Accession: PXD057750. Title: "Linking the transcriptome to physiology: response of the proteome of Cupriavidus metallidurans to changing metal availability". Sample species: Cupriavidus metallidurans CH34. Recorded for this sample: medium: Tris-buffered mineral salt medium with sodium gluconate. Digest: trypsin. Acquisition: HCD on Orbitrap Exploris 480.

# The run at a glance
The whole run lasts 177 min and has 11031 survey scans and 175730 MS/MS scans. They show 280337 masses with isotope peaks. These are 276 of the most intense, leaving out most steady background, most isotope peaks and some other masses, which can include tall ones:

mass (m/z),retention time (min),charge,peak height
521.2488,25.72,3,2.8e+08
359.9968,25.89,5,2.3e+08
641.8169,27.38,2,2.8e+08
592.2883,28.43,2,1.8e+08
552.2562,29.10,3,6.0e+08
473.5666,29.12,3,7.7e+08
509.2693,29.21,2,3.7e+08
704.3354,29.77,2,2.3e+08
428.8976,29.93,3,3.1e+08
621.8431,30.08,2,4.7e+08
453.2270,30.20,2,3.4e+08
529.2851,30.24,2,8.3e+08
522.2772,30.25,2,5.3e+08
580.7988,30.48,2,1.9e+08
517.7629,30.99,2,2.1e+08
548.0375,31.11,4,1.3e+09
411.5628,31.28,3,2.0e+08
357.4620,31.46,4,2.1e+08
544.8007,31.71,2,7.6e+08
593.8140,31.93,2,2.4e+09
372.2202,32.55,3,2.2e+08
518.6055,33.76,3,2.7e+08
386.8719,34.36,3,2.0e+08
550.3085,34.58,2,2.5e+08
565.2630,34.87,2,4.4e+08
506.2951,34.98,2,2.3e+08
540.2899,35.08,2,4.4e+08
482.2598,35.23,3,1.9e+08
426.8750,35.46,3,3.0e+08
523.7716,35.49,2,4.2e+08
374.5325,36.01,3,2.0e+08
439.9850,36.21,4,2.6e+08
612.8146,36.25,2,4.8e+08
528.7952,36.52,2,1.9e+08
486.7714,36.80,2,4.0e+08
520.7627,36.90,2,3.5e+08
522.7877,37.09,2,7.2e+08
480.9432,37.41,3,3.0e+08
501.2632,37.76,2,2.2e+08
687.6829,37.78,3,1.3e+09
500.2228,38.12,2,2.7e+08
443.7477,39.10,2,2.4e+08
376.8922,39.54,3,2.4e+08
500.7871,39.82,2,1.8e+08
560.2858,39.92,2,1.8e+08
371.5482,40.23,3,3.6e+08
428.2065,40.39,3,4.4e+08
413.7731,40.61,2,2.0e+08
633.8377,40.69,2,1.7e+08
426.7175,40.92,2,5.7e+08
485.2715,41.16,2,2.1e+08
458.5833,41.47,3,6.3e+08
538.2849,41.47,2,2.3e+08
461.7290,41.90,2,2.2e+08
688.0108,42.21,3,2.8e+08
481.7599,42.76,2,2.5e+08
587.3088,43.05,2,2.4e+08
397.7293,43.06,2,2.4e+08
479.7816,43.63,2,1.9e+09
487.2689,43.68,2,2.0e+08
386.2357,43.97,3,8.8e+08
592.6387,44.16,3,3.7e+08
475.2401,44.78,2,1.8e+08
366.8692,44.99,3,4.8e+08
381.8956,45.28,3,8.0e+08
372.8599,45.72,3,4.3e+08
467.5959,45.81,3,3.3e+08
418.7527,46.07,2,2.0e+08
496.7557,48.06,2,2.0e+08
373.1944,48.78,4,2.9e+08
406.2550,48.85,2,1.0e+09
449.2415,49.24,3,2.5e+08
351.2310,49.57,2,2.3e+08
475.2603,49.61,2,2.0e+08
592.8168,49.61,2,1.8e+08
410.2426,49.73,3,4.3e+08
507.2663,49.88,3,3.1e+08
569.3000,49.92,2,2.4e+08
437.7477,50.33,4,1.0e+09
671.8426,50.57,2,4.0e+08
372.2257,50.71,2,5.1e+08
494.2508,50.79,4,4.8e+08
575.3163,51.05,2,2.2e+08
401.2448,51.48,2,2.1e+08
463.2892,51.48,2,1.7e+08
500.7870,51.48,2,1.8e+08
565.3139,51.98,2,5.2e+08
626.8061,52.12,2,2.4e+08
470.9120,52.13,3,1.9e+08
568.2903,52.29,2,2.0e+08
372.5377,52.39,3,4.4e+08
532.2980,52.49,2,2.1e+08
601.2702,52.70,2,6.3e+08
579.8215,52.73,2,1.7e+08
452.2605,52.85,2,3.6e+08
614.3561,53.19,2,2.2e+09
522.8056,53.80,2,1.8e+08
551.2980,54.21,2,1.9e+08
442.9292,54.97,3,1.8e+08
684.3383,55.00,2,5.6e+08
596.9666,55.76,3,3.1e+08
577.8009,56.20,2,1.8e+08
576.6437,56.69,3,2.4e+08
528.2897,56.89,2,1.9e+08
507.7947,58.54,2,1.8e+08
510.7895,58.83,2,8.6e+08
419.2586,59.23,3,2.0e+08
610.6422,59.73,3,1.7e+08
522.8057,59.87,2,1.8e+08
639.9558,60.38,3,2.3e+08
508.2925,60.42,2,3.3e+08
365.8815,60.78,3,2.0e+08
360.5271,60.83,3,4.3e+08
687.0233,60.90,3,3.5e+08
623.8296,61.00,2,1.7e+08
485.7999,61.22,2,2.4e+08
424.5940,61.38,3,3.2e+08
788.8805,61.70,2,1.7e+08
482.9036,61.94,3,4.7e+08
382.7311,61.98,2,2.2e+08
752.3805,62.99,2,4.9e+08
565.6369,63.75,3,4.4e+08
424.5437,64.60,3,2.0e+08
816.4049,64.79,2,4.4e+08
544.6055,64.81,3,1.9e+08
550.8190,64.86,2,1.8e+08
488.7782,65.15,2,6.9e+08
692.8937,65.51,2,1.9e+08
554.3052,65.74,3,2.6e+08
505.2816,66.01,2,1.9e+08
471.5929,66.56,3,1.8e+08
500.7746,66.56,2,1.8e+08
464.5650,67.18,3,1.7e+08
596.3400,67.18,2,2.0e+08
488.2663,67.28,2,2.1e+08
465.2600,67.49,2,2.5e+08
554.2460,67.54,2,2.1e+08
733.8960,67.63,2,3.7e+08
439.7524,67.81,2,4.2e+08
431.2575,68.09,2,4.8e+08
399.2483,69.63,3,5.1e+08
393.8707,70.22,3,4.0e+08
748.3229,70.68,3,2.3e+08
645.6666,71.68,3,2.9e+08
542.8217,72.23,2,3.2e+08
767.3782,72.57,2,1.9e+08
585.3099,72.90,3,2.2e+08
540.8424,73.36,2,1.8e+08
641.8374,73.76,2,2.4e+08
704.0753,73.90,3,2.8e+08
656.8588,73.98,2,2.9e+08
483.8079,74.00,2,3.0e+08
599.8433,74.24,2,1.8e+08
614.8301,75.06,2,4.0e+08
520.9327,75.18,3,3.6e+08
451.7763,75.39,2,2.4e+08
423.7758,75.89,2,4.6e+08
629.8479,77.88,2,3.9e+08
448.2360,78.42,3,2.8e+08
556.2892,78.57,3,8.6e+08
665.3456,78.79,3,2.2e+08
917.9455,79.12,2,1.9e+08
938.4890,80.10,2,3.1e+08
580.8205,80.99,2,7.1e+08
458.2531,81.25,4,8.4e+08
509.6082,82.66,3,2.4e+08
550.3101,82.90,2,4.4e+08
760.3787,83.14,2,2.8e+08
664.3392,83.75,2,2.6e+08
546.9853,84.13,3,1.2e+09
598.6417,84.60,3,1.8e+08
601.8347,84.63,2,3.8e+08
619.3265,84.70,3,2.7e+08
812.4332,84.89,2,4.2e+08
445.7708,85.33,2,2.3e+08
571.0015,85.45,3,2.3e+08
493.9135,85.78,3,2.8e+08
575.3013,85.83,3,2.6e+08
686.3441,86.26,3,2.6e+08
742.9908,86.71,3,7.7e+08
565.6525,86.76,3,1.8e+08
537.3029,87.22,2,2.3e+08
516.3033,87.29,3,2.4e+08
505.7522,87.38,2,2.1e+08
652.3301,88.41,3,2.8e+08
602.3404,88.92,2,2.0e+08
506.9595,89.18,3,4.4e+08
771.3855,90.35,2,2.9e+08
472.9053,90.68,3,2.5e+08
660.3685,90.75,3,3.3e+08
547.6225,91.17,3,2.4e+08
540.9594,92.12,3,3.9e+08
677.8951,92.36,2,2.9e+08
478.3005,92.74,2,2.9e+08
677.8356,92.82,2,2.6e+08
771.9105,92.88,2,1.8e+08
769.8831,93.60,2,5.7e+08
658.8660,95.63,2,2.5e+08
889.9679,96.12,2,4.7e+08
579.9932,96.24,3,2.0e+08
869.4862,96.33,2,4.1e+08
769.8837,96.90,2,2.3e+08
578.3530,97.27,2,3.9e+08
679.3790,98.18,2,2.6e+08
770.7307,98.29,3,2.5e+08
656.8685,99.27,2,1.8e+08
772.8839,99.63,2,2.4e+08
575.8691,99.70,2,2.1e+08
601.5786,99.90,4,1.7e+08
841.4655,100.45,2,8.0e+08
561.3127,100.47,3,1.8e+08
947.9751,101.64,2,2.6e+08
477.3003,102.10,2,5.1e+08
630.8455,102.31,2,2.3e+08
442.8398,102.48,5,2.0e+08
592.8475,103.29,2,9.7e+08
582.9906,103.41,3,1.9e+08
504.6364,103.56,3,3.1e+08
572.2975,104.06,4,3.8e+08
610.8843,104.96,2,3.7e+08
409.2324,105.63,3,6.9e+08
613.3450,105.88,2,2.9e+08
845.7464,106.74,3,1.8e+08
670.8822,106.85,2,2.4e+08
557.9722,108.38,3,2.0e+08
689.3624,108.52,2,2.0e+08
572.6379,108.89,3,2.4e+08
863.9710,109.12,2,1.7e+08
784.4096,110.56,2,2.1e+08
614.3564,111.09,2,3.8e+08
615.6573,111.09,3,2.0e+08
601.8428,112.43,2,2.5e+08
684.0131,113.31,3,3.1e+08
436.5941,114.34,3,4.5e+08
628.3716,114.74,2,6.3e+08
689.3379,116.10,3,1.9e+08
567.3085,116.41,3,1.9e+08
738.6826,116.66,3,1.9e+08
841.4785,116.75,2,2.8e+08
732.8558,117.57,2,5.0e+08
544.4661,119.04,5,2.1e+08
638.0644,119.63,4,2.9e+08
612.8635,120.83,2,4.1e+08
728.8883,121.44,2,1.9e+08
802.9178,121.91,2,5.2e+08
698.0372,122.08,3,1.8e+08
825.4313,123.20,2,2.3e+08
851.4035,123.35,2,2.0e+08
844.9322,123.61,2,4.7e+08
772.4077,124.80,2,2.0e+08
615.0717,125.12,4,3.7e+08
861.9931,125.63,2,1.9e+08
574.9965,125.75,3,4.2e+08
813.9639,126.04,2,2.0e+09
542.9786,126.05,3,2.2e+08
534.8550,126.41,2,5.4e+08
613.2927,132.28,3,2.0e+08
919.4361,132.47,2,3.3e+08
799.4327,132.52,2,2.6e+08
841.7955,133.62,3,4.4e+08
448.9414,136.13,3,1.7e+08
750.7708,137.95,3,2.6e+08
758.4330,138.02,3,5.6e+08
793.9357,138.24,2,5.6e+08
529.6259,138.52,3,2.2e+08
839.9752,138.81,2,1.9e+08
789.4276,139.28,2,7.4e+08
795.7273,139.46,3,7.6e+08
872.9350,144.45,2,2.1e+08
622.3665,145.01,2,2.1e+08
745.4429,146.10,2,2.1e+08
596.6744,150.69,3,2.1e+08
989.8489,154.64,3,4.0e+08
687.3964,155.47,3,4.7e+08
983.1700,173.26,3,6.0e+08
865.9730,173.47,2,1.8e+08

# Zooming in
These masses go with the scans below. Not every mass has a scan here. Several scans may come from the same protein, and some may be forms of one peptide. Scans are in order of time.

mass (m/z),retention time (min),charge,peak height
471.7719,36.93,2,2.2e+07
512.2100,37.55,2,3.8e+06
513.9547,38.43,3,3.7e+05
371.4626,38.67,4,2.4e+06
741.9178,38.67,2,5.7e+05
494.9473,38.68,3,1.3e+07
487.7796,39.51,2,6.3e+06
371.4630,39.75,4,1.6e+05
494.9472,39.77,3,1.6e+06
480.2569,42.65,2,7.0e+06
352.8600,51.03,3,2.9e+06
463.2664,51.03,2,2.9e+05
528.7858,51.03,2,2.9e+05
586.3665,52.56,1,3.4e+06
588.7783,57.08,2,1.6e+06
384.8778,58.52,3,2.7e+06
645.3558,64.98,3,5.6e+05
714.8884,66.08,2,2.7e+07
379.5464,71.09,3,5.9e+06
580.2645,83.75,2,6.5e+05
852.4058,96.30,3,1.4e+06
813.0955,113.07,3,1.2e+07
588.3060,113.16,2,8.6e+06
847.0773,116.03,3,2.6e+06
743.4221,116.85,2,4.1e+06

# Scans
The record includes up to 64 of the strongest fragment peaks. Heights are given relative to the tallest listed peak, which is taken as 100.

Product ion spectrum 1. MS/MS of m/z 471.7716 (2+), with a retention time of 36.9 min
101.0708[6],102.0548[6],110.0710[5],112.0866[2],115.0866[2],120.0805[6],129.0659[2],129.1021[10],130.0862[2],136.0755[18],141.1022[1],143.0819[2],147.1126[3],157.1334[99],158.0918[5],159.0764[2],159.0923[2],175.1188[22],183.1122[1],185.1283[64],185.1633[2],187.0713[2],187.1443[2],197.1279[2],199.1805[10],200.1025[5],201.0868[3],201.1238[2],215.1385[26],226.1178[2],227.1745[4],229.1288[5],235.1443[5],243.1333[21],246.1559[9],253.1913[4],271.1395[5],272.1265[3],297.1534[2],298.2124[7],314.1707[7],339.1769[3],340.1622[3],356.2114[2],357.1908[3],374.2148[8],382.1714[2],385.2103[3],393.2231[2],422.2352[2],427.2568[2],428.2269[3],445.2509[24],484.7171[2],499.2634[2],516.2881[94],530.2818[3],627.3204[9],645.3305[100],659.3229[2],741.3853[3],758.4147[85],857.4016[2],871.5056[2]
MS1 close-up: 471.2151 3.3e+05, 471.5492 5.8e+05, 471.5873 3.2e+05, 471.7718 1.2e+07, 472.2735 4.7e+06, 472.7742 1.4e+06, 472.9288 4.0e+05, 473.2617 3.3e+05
Likeliest peptide: ALLEAAQAR 99%
Ion assignments: immonium Q at 101.0708, immonium E at 102.0548, immonium R-NH3 at 112.0866, int AA-CO at 115.0866, int AA at 143.0819, a2 at 157.1334, y1-NH3 at 158.0918, y1 at 175.1188, b2 at 185.1283, int LL-CO at 199.1805, int AQ at 200.1025, int EA at 201.0868, int LE-CO at 215.1385, int LL at 227.1745, y2-NH3 at 229.1288, int LE at 243.1333, y2 at 246.1559, int AAQ at 271.1395, b3 at 298.2124, int LEA at 314.1707, y3-NH3 at 357.1908, y3 at 374.2148, int LEAA at 385.2103, b4 at 427.2568, y4-NH3 at 428.2269, y4 at 445.2509, y5-NH3 at 499.2634, y5 at 516.2881, y6-H2O at 627.3204, y6 at 645.3305, y7-NH3 at 741.3853, y7 at 758.4147, y8 at 871.5056

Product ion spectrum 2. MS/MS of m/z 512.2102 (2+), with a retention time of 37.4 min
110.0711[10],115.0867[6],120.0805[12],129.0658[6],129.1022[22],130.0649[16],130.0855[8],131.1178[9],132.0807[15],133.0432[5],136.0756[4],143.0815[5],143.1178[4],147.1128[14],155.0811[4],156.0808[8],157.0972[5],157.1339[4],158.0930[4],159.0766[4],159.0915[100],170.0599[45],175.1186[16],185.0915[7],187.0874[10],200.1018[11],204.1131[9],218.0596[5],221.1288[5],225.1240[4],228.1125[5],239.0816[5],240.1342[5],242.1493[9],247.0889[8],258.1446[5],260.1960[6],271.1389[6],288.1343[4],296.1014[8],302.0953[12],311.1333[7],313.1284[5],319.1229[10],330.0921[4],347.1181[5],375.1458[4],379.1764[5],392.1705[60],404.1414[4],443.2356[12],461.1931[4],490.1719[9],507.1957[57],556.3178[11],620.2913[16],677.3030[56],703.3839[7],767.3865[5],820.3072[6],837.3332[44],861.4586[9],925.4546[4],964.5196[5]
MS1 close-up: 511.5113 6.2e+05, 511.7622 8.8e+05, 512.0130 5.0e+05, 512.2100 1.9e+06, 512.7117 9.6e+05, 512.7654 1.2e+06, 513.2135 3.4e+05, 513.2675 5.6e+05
Likeliest peptide: WC(cam)GLN(deam)GC(cam)R 99%
Ion assignments: immonium C(cam) at 133.0432, y1-NH3 at 158.0930, immonium W at 159.0915, y1 at 175.1186, int C(cam)G at 218.0596, a2 at 319.1229, b2 at 347.1181, y3-NH3 at 375.1458, y3 at 392.1705, b3 at 404.1414, y4-NH3 at 490.1719, y4 at 507.1957, y6 at 677.3030, y7-NH3 at 820.3072, y7 at 837.3332

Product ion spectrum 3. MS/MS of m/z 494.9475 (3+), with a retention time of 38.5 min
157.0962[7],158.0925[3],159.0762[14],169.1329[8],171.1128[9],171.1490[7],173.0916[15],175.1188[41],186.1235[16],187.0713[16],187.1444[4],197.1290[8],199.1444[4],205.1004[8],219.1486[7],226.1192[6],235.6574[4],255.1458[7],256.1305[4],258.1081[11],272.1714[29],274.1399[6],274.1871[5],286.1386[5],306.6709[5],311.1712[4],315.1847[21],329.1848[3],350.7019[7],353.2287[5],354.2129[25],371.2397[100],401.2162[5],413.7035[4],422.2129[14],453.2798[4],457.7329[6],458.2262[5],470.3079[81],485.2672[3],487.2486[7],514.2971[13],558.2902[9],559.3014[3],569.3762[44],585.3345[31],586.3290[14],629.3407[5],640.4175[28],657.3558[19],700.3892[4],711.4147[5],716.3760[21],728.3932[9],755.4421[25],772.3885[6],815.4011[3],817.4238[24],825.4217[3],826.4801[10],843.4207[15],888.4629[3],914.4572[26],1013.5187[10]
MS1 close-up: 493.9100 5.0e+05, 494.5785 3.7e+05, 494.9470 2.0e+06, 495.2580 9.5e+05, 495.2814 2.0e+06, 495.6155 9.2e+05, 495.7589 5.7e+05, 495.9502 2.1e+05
Likeliest peptide: KKDDVAADAVVPVR 99%
Ion assignments: y1-NH3 at 158.0925, int AD-CO at 159.0762, int VP-CO at 169.1329, int VA at 171.1128, int VV-CO at 171.1490, y1 at 175.1188, y3++ at 186.1235, int AD at 187.0713, int VP at 197.1290, int VV at 199.1444, y4++ at 235.6574, int AAD at 258.1081, y2 at 274.1871, int DVA at 286.1386, b6++ at 329.1848, y3-H2O at 353.2287, b3-H2O at 354.2129, y3 at 371.2397, b8-NH3++ at 413.7035, b8++ at 422.2129, y4-NH3 at 453.2798, b9++ at 457.7329, int KDDV at 458.2262, y4 at 470.3079, b4 at 487.2486, y5 at 569.3762, y6 at 640.4175, b6 at 657.3558, b7 at 728.3932, y7 at 755.4421, y8 at 826.4801, b8 at 843.4207, b9 at 914.4572, b10 at 1013.5187

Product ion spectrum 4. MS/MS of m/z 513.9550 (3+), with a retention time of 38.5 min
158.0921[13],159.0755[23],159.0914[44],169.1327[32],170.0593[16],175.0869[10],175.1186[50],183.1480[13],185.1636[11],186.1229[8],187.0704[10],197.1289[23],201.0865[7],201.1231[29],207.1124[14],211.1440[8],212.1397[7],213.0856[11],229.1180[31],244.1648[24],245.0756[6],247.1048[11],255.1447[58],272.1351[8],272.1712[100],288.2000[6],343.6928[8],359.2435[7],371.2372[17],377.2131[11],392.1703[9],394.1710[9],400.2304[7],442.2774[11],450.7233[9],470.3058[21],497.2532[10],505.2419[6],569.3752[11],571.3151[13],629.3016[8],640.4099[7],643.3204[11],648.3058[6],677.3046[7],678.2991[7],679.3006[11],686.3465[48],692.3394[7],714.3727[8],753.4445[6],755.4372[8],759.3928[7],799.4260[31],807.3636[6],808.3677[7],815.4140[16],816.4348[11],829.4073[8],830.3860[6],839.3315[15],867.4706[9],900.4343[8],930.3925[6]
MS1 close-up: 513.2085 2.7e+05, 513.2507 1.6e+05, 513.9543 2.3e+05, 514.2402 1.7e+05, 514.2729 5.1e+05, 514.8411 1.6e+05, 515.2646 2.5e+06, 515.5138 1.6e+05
Against scan 3, this peptide measures about 57.02 Da heavier. The peaks in common include that scan's y1, y3, y3++, y4, y5, y6 and y7. Shifted by that mass, divided by the ion's charge: scan 3's b6 to 714.3727, b8 to 900.4343, b8++ to 450.7233.
Likeliest peptide: K(cam)KDDVAADAVVPVR 55% / KK(cam)DDVAADAVVPVR 15% / none of these 30%
Ion assignments for the leading candidate: y1-NH3 at 158.0921, y1 at 175.1186, y3++ at 186.1229, y3 at 371.2372, b8++ at 450.7233, y4 at 470.3058, y5 at 569.3752, y6 at 640.4099, b6 at 714.3727, y7 at 755.4372, b8 at 900.4343

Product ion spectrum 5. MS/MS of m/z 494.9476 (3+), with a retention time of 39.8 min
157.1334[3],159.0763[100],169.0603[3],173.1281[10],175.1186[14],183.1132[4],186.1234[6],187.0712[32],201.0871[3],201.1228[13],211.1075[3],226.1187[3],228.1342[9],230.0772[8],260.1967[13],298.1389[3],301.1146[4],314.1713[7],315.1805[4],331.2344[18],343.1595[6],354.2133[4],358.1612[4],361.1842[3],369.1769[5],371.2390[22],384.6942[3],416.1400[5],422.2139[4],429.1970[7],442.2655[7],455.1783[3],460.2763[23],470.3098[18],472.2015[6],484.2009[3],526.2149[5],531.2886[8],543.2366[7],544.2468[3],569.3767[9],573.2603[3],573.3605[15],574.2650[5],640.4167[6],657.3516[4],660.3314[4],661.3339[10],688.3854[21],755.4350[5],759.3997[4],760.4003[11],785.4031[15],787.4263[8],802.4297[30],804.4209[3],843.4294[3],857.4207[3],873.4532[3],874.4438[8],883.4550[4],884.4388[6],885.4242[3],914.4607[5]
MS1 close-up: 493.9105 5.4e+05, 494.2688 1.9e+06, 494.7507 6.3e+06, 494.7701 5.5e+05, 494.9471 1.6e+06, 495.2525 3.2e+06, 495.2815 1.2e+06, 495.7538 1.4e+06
Same precursor as scan 3. Recurring here: scan 3's b9, y1, y3, y3++, y4, y5, y6 and y7.
Likeliest peptide: KKDDVAADAVVPVR 99%
Ion assignments: y1 at 175.1186, y3++ at 186.1234, b3-H2O at 354.2133, y3 at 371.2390, b8++ at 422.2139, y4 at 470.3098, y5 at 569.3767, y6 at 640.4167, b6 at 657.3516, y7 at 755.4350, b8 at 843.4294, b9 at 914.4607
Looks chimeric with: DANDIEALK/2 at m/z 494.75, with b2 at 187.0712, y2 at 260.1967, b3 at 301.1146, y3 at 331.2344, b4 at 416.1400, y4 at 460.2763, y5 at 573.3605, y6 at 688.3854, y7 at 802.4297

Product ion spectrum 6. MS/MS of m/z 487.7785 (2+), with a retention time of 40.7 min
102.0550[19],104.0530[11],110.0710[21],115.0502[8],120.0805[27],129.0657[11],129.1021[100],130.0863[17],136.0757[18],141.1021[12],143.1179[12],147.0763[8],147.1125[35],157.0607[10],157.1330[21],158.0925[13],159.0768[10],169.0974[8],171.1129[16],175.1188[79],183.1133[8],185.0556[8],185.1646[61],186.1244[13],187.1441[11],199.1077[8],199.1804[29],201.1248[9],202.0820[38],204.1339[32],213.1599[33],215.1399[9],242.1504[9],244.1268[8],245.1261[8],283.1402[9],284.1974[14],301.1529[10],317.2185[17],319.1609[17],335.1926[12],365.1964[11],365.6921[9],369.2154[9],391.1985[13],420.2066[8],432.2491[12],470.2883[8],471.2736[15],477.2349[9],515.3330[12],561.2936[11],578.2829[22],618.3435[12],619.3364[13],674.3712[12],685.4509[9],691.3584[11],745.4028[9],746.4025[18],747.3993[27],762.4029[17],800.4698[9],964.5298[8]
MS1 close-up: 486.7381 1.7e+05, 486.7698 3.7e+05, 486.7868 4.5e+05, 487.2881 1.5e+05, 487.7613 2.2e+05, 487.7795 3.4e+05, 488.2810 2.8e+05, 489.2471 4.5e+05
Likeliest peptide: VLAITGTN(deam)GK 99%
Ion assignments: y1-H2O at 129.1021, y1-NH3 at 130.0863, y1 at 147.1125, a2 at 185.1646, y2-H2O at 186.1244, y2 at 204.1339, b2 at 213.1599, b3 at 284.1974, y3-H2O at 301.1529, y3 at 319.1609, y4 at 420.2066, y5 at 477.2349, y6 at 578.2829, y7 at 691.3584, y8 at 762.4029

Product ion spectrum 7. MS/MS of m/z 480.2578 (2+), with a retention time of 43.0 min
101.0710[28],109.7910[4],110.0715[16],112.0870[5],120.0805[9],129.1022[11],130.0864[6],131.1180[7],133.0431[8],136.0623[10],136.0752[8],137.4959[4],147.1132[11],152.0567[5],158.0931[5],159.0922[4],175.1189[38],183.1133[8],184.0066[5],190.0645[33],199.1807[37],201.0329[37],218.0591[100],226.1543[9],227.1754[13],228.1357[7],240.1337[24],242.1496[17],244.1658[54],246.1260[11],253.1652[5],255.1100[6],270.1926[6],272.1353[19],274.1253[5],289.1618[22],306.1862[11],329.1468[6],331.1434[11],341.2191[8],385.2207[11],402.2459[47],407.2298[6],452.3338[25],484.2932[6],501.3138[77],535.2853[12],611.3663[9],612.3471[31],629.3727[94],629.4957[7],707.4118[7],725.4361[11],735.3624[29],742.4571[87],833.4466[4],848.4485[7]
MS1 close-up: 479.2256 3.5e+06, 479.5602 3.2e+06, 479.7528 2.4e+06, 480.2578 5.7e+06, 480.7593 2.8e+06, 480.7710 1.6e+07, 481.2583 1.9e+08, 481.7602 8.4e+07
Likeliest peptide: GC(cam)LQVLNR 99%
Ion assignments: immonium Q at 101.0710, immonium R-NH3 at 112.0870, immonium C(cam) at 133.0431, y1-NH3 at 158.0931, y1 at 175.1189, a2 at 190.0645, b2 at 218.0591, int QV at 228.1357, int LQ at 242.1496, y2-NH3 at 272.1353, y2 at 289.1618, b3 at 331.1434, int LQV at 341.2191, y3-NH3 at 385.2207, y3 at 402.2459, y4 at 501.3138, y5-NH3 at 612.3471, y5 at 629.3727, y6-NH3 at 725.4361, y6 at 742.4571

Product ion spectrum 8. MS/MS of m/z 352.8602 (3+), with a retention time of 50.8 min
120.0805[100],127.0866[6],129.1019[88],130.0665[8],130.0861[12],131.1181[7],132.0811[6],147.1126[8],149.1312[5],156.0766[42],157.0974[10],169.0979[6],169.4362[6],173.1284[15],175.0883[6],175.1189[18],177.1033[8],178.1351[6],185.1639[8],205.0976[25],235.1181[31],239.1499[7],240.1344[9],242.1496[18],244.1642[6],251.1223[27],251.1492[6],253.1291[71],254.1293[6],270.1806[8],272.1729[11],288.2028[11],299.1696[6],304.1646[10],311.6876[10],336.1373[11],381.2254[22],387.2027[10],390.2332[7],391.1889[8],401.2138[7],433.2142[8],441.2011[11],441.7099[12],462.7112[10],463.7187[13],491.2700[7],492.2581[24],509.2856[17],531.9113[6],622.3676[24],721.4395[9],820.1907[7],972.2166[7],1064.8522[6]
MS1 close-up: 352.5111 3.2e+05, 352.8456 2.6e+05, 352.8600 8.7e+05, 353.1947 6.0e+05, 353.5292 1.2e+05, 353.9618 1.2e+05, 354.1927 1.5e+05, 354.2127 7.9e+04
Likeliest peptide: MFGVLQKPH 99%
Ion assignments: immonium F at 120.0805, int GV-CO at 129.1019, y1 at 156.0766, int GV at 157.0974, int FG-CO at 177.1033, int FG at 205.0976, y2-H2O at 235.1181, int LQ at 242.1496, a2 at 251.1223, y2 at 253.1291, int GVL at 270.1806, int FGV at 304.1646, y5++ at 311.6876, b3 at 336.1373, y3 at 381.2254, y4-H2O at 491.2700, y4-NH3 at 492.2581, y4 at 509.2856, y5 at 622.3676, y6 at 721.4395

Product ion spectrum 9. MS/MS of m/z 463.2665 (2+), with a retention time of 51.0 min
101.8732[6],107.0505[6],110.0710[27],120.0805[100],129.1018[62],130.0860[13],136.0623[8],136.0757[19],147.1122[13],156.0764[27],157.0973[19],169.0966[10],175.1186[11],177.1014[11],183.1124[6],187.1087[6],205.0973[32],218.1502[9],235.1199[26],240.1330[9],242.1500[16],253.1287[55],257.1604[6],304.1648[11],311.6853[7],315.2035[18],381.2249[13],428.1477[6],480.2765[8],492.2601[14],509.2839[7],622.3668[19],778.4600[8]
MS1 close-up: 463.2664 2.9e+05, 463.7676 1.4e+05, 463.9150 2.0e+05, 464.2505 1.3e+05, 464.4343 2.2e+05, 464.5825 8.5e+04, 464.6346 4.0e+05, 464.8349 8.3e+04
Relative to scan 8, this peptide measures about 131.04 Da lighter. The two peak together, so the shorter may have broken off the longer in the ion source. Shared peaks include that scan's y1, y2, y3, y4, y5 and y5++. Moved by the same mass: scan 8's b3 to 205.0973 (b2 here).
Likeliest peptide: FGVLQKPH 99%
Ion assignments: immonium H at 110.0710, immonium F at 120.0805, int GV-CO at 129.1018, y1 at 156.0764, int GV at 157.0973, a2 at 177.1014, b2 at 205.0973, y2-H2O at 235.1199, int LQ at 242.1500, y2 at 253.1287, int QK at 257.1604, b3 at 304.1648, y5++ at 311.6853, y3 at 381.2249, y4-NH3 at 492.2601, y4 at 509.2839, y5 at 622.3668, y7 at 778.4600

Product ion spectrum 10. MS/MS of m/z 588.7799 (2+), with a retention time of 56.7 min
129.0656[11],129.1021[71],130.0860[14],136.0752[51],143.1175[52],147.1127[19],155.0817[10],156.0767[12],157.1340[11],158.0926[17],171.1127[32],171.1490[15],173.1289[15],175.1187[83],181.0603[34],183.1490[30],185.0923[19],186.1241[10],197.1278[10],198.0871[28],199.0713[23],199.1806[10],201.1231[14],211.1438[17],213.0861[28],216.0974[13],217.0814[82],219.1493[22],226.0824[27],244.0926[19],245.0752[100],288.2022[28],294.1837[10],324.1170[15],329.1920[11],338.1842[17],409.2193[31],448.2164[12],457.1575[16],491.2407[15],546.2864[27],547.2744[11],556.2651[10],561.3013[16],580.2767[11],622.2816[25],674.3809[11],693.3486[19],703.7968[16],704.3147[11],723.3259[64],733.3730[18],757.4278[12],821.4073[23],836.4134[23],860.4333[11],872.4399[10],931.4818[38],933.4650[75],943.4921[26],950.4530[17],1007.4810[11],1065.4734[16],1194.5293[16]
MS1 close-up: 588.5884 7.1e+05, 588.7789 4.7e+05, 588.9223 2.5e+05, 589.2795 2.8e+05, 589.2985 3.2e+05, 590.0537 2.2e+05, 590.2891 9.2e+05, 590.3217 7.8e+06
Likeliest peptide: QDPLTMNMAR 99%
Ion assignments: y1-NH3 at 158.0926, y1 at 175.1187, a2 at 216.0974, b2-H2O at 226.0824, b2 at 244.0926, b3-NH3 at 324.1170, y4 at 491.2407, y5 at 622.2816, y6 at 723.3259, y7 at 836.4134, y8 at 933.4650
Looks chimeric with: DELPDEDEQFHAYR/3 at m/z 588.59, with b2 at 245.0752, y2 at 338.1842, y3 at 409.2193, y5 at 693.3486, y6 at 821.4073, y7 at 950.4530, y8 at 1065.4734

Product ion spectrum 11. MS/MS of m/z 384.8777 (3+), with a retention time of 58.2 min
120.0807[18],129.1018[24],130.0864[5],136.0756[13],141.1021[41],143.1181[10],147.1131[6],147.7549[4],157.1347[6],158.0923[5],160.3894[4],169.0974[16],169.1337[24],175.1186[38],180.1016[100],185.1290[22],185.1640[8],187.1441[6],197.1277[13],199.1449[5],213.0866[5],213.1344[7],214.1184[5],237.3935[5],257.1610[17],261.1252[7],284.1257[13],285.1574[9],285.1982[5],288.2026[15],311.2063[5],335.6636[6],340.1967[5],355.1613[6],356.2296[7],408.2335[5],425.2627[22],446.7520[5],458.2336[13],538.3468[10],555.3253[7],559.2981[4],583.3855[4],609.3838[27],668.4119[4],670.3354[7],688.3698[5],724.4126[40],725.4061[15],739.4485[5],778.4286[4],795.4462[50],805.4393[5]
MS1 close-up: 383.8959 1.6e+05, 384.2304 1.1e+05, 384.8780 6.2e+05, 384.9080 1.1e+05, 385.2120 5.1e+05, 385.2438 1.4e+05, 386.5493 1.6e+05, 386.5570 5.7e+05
Likeliest peptide: LM(ox)PADALHIR 99%
Ion assignments: y1-NH3 at 158.0923, y1 at 175.1186, b2-CH4SO at 197.1277, y3++ at 213.1344, b2 at 261.1252, int PAD at 284.1257, y2 at 288.2026, int PADA at 355.1613, y3-NH3 at 408.2335, y3 at 425.2627, y8++ at 446.7520, y4 at 538.3468, y5 at 609.3838, y6 at 724.4126, y7-NH3 at 778.4286, y7 at 795.4462

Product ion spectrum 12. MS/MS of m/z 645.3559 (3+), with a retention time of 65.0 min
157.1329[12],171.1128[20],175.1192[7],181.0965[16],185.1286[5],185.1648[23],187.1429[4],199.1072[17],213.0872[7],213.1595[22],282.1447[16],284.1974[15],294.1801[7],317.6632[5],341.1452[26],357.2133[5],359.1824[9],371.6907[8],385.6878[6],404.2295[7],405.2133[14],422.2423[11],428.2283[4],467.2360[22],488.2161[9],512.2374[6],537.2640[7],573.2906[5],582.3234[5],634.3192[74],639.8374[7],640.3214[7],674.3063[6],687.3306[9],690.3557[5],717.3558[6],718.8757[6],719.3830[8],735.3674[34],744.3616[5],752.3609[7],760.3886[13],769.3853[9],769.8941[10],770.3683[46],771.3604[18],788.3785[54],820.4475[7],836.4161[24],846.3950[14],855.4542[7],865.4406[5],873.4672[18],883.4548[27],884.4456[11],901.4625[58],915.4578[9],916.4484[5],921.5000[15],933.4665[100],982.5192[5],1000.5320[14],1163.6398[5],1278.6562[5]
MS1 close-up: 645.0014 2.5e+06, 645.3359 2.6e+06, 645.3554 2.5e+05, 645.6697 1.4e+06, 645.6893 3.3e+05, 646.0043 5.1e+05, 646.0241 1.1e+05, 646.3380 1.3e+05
Likeliest peptide: VLAITGTNGK(cm)TTTTALTGR 40% / none of these 60%
Ion assignments: y1 at 175.1192, a2 at 185.1648, b2 at 213.1595, b3 at 284.1974, y12++ at 639.8374, y13++ at 690.3557, y14++ at 718.8757, y14++ isotope at 719.3830, y15-H2O++ at 760.3886, y15++ at 769.3853, y15++ isotope at 769.8941, y8 at 820.4475, y9 at 921.5000, y12 at 1278.6562

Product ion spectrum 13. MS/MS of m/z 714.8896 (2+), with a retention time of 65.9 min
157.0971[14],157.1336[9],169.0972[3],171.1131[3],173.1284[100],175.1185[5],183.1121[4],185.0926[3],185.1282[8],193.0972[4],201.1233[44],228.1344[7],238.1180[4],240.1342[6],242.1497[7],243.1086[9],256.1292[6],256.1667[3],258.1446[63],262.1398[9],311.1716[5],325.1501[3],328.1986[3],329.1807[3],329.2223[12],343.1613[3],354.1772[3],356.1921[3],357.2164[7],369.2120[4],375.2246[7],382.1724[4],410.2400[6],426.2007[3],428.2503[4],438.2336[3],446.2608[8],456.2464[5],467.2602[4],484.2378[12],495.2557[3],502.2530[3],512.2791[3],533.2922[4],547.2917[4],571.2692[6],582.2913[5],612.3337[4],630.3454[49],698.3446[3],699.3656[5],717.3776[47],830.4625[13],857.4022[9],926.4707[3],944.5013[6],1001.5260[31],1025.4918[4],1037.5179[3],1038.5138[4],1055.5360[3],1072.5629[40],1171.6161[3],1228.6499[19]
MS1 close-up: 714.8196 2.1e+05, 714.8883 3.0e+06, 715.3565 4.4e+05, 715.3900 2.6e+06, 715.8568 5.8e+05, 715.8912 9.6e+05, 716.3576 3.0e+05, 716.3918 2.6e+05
Likeliest peptide: TVGVAGNISPSALDK 99%
Ion assignments: int VG at 157.0971, int AL-CO at 157.1336, int VA at 171.1131, a2 at 173.1284, b2-H2O at 183.1121, int SP at 185.0926, int AL at 185.1282, b2 at 201.1233, int NI at 228.1344, int PSA-H2O at 238.1180, b3-H2O at 240.1342, int AGN at 243.1086, int PSA at 256.1292, int VGV at 256.1667, b3 at 258.1446, y2 at 262.1398, int SPSA at 343.1613, int AGNI at 356.1921, b4 at 357.2164, int PSAL at 369.2120, y3 at 375.2246, b5-H2O at 410.2400, b5 at 428.2503, y4 at 446.2608, b6-H2O at 467.2602, int PSALD at 484.2378, y5 at 533.2922, b7-NH3 at 582.2913, y6-H2O at 612.3337, y6 at 630.3454, y7-H2O at 699.3656, y7 at 717.3776, y8 at 830.4625, y9 at 944.5013, y10 at 1001.5260, b12-NH3 at 1037.5179, b12-NH3 isotope at 1038.5138, y11-NH3 at 1055.5360, y11 at 1072.5629, y13 at 1228.6499

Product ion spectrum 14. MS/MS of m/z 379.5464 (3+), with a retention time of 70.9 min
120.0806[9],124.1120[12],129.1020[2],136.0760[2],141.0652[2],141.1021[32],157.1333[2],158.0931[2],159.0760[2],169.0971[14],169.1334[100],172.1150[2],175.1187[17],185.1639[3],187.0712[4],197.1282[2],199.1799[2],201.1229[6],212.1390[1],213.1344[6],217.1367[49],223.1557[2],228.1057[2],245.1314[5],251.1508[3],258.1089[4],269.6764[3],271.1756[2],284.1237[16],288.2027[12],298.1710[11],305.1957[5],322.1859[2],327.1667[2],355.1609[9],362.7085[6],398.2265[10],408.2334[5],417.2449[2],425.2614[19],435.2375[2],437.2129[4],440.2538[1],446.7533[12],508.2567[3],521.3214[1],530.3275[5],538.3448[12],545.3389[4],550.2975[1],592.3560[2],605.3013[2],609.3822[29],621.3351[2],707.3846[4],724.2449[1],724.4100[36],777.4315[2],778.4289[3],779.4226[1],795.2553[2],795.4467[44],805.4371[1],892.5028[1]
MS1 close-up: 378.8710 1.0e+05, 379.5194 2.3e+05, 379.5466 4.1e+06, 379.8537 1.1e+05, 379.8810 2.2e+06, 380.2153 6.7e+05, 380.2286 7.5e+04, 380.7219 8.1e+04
Compared with scan 11, this peptide measures about 15.99 Da lighter. Shared peaks include that scan's y2, y3, y3++, y4, y5, y6, y7 and y8++. Shifted by that mass: that scan's b2 to 245.1314.
Likeliest peptide: LMPADALHIR 99%
Ion assignments: int PA-CO at 141.1021, y1-NH3 at 158.0931, int AD-CO at 159.0760, int PA at 169.0971, y1 at 175.1187, int AD at 187.0712, y3++ at 213.1344, a2 at 217.1367, int LH-CO at 223.1557, b2 at 245.1314, int LH at 251.1508, int ADA at 258.1089, y4++ at 269.6764, y2-NH3 at 271.1756, int PAD at 284.1237, y2 at 288.2027, y8+++ at 298.1710, y5++ at 305.1957, int ALH at 322.1859, int PADA at 355.1609, y6++ at 362.7085, y7++ at 398.2265, y3-NH3 at 408.2334, y3 at 425.2614, int DALH at 437.2129, y8++ at 446.7533, y4-NH3 at 521.3214, y4 at 538.3448, y5-NH3 at 592.3560, int PADALH at 605.3013, y5 at 609.3822, y6-NH3 at 707.3846, y6 at 724.4100, y7-H2O at 777.4315, y7 at 795.4467, y8 at 892.5028

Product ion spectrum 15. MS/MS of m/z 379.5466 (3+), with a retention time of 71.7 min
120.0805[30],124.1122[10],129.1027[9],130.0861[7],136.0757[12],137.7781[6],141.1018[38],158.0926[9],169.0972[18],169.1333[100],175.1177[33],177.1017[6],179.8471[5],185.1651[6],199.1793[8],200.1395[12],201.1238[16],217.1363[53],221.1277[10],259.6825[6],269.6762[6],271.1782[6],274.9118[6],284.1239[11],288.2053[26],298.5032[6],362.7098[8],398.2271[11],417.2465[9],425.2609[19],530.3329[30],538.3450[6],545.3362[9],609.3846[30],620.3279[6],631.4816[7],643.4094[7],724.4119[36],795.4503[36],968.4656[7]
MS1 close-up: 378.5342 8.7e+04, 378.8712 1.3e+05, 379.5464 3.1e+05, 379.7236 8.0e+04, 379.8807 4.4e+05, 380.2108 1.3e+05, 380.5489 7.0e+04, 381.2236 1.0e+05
Same precursor as scan 14. Recurring here: scan 14's y3, y4, y4++, y5, y6, y6++, y7 and y7++.
Likeliest peptide: LMPADALHIR 99%
Ion assignments: int PA-CO at 141.1018, y1-NH3 at 158.0926, int PA at 169.0972, y1 at 175.1177, a2 at 217.1363, y4++ at 269.6762, y2-NH3 at 271.1782, int PAD at 284.1239, y2 at 288.2053, y6++ at 362.7098, y7++ at 398.2271, y3 at 425.2609, y4 at 538.3450, y5 at 609.3846, y6 at 724.4119, y7 at 795.4503

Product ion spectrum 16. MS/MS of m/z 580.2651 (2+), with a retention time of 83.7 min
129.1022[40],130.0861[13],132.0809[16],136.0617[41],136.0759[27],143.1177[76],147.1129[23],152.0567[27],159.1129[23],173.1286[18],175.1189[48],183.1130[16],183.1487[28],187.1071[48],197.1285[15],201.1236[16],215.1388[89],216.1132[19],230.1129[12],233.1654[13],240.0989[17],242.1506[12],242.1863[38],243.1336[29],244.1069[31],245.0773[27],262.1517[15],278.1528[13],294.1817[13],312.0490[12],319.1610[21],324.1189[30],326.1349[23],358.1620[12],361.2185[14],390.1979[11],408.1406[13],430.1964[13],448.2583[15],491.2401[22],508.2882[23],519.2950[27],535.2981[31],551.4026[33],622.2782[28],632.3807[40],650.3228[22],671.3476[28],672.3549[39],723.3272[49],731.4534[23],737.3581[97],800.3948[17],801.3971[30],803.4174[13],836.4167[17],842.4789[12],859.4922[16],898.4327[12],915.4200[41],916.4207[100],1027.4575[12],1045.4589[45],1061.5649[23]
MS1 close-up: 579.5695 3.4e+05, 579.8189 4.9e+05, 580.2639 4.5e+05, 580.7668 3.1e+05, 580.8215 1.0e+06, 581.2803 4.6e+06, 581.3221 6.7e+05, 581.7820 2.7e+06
Compared with scan 10, this peptide measures about 17.03 Da lighter. Recurring here: scan 10's y1, y4, y5, y6 and y7.
Likeliest peptide: (pyro)-QDPLTMNMAR 99%
Ion assignments: y1 at 175.1189, b3 at 324.1189, y4 at 491.2401, y5 at 622.2782, y6 at 723.3272, y7 at 836.4167
Looks chimeric with: VSDQVIAGLMK/2 at m/z 580.82, with y1 at 147.1129, b2 at 187.1071, y2 at 278.1528, b4 at 430.1964, y4 at 448.2583, y5 at 519.2950, y6 at 632.3807, y7 at 731.4534, y10 at 1061.5649

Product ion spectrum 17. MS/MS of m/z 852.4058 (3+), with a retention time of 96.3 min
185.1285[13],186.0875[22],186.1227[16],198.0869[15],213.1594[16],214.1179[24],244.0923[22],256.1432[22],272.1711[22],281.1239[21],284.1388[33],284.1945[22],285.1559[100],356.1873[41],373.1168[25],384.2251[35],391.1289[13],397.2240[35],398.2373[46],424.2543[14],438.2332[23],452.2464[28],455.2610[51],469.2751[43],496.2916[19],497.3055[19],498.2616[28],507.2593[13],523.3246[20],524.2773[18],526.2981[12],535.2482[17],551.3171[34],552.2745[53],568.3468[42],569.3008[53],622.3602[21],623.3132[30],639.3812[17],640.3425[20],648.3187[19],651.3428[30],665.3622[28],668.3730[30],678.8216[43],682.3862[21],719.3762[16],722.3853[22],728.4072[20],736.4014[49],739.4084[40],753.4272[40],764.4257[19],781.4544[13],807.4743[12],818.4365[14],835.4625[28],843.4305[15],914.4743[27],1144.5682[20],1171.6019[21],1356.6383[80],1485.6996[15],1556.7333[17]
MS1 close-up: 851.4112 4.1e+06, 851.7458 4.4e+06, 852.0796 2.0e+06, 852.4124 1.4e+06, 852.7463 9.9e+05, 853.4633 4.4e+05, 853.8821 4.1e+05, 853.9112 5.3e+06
Likeliest peptide: EGGM(ox)PWLVLAEPDTEADAEQKPR 90%
Ion assignments: b3 at 244.0923, y2 at 272.1711, y6-NH3++ at 356.1873, b4-H2O at 373.1168, b4 at 391.1289, int PWL at 397.2240, int PWLV at 496.2916, y5-NH3 at 640.3425, y12++ at 678.8216, y6 at 728.4072, y7 at 843.4305, y8 at 914.4743, y10 at 1144.5682, y12 at 1356.6383, y13 at 1485.6996, y14 at 1556.7333

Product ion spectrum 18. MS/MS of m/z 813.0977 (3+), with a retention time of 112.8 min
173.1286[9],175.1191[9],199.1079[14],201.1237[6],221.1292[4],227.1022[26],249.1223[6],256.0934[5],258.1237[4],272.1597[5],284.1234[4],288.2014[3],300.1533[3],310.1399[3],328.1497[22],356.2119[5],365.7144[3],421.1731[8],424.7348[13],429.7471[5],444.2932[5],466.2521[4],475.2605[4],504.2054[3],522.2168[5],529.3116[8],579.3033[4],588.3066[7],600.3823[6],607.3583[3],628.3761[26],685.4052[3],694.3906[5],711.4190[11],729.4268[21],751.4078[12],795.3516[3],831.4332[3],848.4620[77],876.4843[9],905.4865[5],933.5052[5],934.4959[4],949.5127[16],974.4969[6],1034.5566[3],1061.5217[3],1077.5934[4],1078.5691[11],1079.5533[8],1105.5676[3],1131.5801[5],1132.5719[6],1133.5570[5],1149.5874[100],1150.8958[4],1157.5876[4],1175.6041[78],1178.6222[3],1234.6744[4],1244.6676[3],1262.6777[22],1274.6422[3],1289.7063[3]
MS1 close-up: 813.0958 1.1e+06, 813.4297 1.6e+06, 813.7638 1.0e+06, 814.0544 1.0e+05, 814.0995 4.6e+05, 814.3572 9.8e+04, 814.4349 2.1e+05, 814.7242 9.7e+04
Likeliest peptide: RGTTLVTFGTDLPETPGSYGVLR 99%
Ion assignments: int VT-CO at 173.1286, y1 at 175.1191, int TP at 199.1079, int VT at 201.1237, int TF-CO at 221.1292, int PE at 227.1022, int TF at 249.1223, y2 at 288.2014, int PET-H2O at 310.1399, int PET at 328.1497, b7-H2O++ at 356.2119, int FGTD at 421.1731, y8++ at 424.7348, b8-H2O++ at 429.7471, y4 at 444.2932, y9-H2O++ at 466.2521, y9++ at 475.2605, b5 at 529.3116, y11-H2O++ at 579.3033, y11++ at 588.3066, a6 at 600.3823, y5 at 607.3583, b6 at 628.3761, y6 at 694.3906, b7-H2O at 711.4190, b7 at 729.4268, y7 at 751.4078, y8-NH3 at 831.4332, y8 at 848.4620, b8 at 876.4843, b9 at 933.5052, y9 at 949.5127, b10 at 1034.5566, y10-NH3 at 1061.5217, y10 at 1078.5691, b11-H2O at 1131.5801, b11-NH3 at 1132.5719, b11 at 1149.5874, y11-H2O at 1157.5876, y11 at 1175.6041, a12 at 1234.6744, b12-H2O at 1244.6676, b12 at 1262.6777

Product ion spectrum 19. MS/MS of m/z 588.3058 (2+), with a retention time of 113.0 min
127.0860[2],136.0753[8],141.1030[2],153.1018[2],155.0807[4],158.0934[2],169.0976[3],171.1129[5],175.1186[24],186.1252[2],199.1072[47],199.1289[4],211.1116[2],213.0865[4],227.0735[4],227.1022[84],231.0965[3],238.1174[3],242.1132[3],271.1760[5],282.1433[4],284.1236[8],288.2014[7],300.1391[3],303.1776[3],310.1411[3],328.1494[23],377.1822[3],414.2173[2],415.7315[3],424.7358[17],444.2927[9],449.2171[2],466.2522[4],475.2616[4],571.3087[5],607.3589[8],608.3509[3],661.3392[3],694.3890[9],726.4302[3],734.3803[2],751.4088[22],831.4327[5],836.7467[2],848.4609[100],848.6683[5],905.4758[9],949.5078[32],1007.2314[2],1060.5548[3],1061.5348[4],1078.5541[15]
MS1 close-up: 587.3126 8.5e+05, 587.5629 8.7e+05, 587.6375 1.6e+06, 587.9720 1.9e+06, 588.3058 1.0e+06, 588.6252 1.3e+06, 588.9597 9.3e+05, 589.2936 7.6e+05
Compared with scan 18, the neutral mass is about 1261.67 Da lighter. Recurring here: scan 18's y5, y6, y7, y8, y8++, y9, y9++ and y10.
Likeliest peptide: PETPGSYGVLR 99%
Ion assignments: int PG-CO at 127.0860, immonium Y at 136.0753, int PG at 155.0807, y1-NH3 at 158.0934, y1 at 175.1186, a2 at 199.1072, int ET-H2O at 213.0865, b2 at 227.1022, int ET at 231.0965, int PGS at 242.1132, y2-NH3 at 271.1760, y2 at 288.2014, b3-H2O at 310.1411, b3 at 328.1494, y8-H2O++ at 415.7315, y8++ at 424.7358, y4 at 444.2927, y9-H2O++ at 466.2522, y9++ at 475.2616, y5 at 607.3589, y6 at 694.3890, y7-NH3 at 734.3803, y7 at 751.4088, y8-NH3 at 831.4327, y8 at 848.4609, y9 at 949.5078, y10-NH3 at 1061.5348, y10 at 1078.5541

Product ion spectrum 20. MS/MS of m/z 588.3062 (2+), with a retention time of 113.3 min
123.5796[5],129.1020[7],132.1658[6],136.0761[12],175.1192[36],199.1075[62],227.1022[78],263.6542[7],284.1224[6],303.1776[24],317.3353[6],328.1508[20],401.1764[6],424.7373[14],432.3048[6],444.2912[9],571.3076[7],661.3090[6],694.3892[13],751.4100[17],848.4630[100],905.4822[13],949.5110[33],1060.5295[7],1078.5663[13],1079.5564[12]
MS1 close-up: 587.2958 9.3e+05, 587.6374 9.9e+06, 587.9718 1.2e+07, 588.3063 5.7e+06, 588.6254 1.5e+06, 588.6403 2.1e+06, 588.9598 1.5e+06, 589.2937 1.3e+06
Same precursor as scan 19 and at about the same time. The peaks in common include that scan's b3, y1, y4, y6, y7, y8, y8++ and y9.
Likeliest peptide: PETPGSYGVLR 99%
Ion assignments: immonium Y at 136.0761, y1 at 175.1192, a2 at 199.1075, b2 at 227.1022, b3 at 328.1508, y8++ at 424.7373, y4 at 444.2912, y6 at 694.3892, y7 at 751.4100, y8 at 848.4630, y9 at 949.5110

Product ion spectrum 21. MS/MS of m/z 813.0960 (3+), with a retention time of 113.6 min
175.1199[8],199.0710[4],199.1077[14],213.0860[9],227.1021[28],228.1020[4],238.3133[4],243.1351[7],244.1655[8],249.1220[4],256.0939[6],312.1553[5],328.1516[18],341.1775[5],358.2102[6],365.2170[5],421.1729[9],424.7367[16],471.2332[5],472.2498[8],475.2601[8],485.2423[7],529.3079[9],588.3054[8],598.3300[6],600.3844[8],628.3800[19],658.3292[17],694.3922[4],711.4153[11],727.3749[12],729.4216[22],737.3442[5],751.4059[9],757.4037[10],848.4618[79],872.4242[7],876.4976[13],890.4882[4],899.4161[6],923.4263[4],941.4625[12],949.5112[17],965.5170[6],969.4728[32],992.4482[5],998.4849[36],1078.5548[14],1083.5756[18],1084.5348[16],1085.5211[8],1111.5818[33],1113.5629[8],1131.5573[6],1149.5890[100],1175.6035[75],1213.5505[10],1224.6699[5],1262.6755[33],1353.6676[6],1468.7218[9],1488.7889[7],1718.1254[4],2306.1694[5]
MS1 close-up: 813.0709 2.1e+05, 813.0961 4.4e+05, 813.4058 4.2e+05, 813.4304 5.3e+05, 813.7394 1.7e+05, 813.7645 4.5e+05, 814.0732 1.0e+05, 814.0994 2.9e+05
Same precursor as scan 18. Shared peaks include that scan's y7, y8, y8++, y9, y9++, y10, y11 and y11++.
Likeliest peptide: RGTTLVTFGTDLPETPGSYGVLR 99%
Ion assignments: y1 at 175.1199, int TP at 199.1077, int PE at 227.1021, int TF at 249.1220, int PET at 328.1516, b7++ at 365.2170, int FGTD at 421.1729, y8++ at 424.7367, y9++ at 475.2601, b5 at 529.3079, y11++ at 588.3054, a6 at 600.3844, b6 at 628.3800, y6 at 694.3922, b7-H2O at 711.4153, b7 at 729.4216, y7 at 751.4059, y8 at 848.4618, b8 at 876.4976, y9 at 949.5112, y10 at 1078.5548, b11 at 1149.5890, y11 at 1175.6035, b12 at 1262.6755, b14 at 1488.7889

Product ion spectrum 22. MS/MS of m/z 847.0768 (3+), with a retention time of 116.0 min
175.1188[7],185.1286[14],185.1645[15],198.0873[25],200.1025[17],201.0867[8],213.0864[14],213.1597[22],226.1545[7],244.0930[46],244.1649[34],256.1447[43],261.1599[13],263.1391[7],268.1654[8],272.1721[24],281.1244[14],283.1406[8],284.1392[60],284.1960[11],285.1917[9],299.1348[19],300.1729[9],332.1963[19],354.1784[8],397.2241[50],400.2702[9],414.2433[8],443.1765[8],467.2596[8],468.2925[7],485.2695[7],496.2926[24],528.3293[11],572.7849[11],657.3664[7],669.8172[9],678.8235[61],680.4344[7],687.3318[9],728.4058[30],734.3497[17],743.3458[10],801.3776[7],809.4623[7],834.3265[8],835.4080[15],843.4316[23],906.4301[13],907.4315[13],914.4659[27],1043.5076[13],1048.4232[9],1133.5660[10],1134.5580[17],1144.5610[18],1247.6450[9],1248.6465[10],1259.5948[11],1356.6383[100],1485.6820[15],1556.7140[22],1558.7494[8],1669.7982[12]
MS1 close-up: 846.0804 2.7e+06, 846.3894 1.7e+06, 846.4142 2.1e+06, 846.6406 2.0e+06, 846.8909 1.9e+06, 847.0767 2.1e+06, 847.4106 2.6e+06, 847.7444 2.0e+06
Against scan 17, this peptide measures about 15.99 Da lighter. Recurring here: that scan's y6, y7, y8, y10, y12, y12++, y13 and y14.
Likeliest peptide: EGGMPWLVLAEPDTEADAEQKPR 99%
Ion assignments: y1 at 175.1188, int LA at 185.1286, int LV-CO at 185.1645, int AE at 201.0867, int PD at 213.0864, int LV at 213.1597, int KP at 226.1545, b3 at 244.0930, int PW-CO at 256.1447, y2 at 272.1721, int PW at 284.1392, int VLA at 284.1960, int WL at 300.1729, int PWL at 397.2241, y3 at 400.2702, int EPDT at 443.1765, int PWLV at 496.2926, y4 at 528.3293, y10++ at 572.7849, y5 at 657.3664, y12-H2O++ at 669.8172, y12++ at 678.8235, y6 at 728.4058, y13++ at 743.3458, y15++ at 835.4080, y7 at 843.4316, y8 at 914.4659, y9 at 1043.5076, y10 at 1144.5610, y11 at 1259.5948, y12 at 1356.6383, y13 at 1485.6820, y14 at 1556.7140, y15 at 1669.7982

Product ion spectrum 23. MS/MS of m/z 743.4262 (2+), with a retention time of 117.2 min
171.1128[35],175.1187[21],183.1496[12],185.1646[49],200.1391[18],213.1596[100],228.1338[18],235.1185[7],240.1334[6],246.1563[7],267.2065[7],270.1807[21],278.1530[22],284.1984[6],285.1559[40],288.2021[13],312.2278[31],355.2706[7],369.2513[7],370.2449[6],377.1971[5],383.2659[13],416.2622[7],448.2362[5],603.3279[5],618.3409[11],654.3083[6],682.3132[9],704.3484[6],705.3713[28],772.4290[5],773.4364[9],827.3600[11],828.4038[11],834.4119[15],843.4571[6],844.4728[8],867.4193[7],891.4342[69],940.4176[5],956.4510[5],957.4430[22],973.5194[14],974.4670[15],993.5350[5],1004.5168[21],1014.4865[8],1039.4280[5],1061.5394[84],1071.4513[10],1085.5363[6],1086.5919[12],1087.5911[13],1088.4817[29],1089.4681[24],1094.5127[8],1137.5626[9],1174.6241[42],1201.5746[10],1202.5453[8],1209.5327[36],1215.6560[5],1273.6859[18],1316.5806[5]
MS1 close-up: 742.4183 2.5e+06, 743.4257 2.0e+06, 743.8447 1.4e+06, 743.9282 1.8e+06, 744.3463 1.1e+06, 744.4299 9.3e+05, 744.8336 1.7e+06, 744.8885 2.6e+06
Likeliest peptide: VLVLGLGESGLAMAR 99%
Ion assignments: int LG at 171.1128, y1 at 175.1187, a2 at 185.1646, b2 at 213.1596, int GLG at 228.1338, y2 at 246.1563, int VLG at 270.1807, int LGL at 284.1984, b3 at 312.2278, y3 at 377.1971, int LVLG at 383.2659, y4 at 448.2362, y6 at 618.3409, y7 at 705.3713, y8 at 834.4119, y9 at 891.4342, y10 at 1004.5168, y11 at 1061.5394, y12 at 1174.6241, y13 at 1273.6859

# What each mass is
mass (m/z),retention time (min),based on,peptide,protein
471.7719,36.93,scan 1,ALLEAAQAR,murD
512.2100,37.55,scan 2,WC(cam)GLN(deam)GC(cam)R,murD
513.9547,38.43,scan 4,K(cam)KDDVAADAVVPVR (uncertain),"murD, if the peptide is right"
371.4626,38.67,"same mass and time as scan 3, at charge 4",KKDDVAADAVVPVR,murD
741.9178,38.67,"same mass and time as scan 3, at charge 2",KKDDVAADAVVPVR,murD
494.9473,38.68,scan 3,KKDDVAADAVVPVR,murD
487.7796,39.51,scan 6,VLAITGTN(deam)GK,murD
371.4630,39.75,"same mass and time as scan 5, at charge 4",KKDDVAADAVVPVR,murD
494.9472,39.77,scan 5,KKDDVAADAVVPVR,murD
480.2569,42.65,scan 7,GC(cam)LQVLNR,murD
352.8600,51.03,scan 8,MFGVLQKPH,murD
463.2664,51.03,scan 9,FGVLQKPH,murD
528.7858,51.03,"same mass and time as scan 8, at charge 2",MFGVLQKPH,murD
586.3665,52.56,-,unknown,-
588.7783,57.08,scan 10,QDPLTMNMAR,murD
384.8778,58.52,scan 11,LM(ox)PADALHIR,murD
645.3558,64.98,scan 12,VLAITGTNGK(cm)TTTTALTGR (only a guess),"murD, if the peptide is right"
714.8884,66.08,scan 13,TVGVAGNISPSALDK,murD
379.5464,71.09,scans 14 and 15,LMPADALHIR,murD
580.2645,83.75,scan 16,(pyro)-QDPLTMNMAR,murD
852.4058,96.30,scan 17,EGGM(ox)PWLVLAEPDTEADAEQKPR,murD
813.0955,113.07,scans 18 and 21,RGTTLVTFGTDLPETPGSYGVLR,murD
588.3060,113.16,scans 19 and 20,PETPGSYGVLR,murD
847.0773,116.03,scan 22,EGGMPWLVLAEPDTEADAEQKPR,murD
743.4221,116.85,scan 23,VLVLGLGESGLAMAR,murD

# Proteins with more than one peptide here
- Scans 1, 2, 3, 5, 6, 7, 8, 9, 10, 11, 13, 14, 15, 16, 17, 18, 19, 20, 21, 22 and 23: 14 peptides of UDP-N-acetylmuramoylalanine--D-glutamate ligase (murD, Q1LIM4). These scans cover residues 1-32, 88-96, 124-133, 150-164, 231-294, 297-310 and 314-323 of its 504 residues. Scans 4 and 12 may belong here too.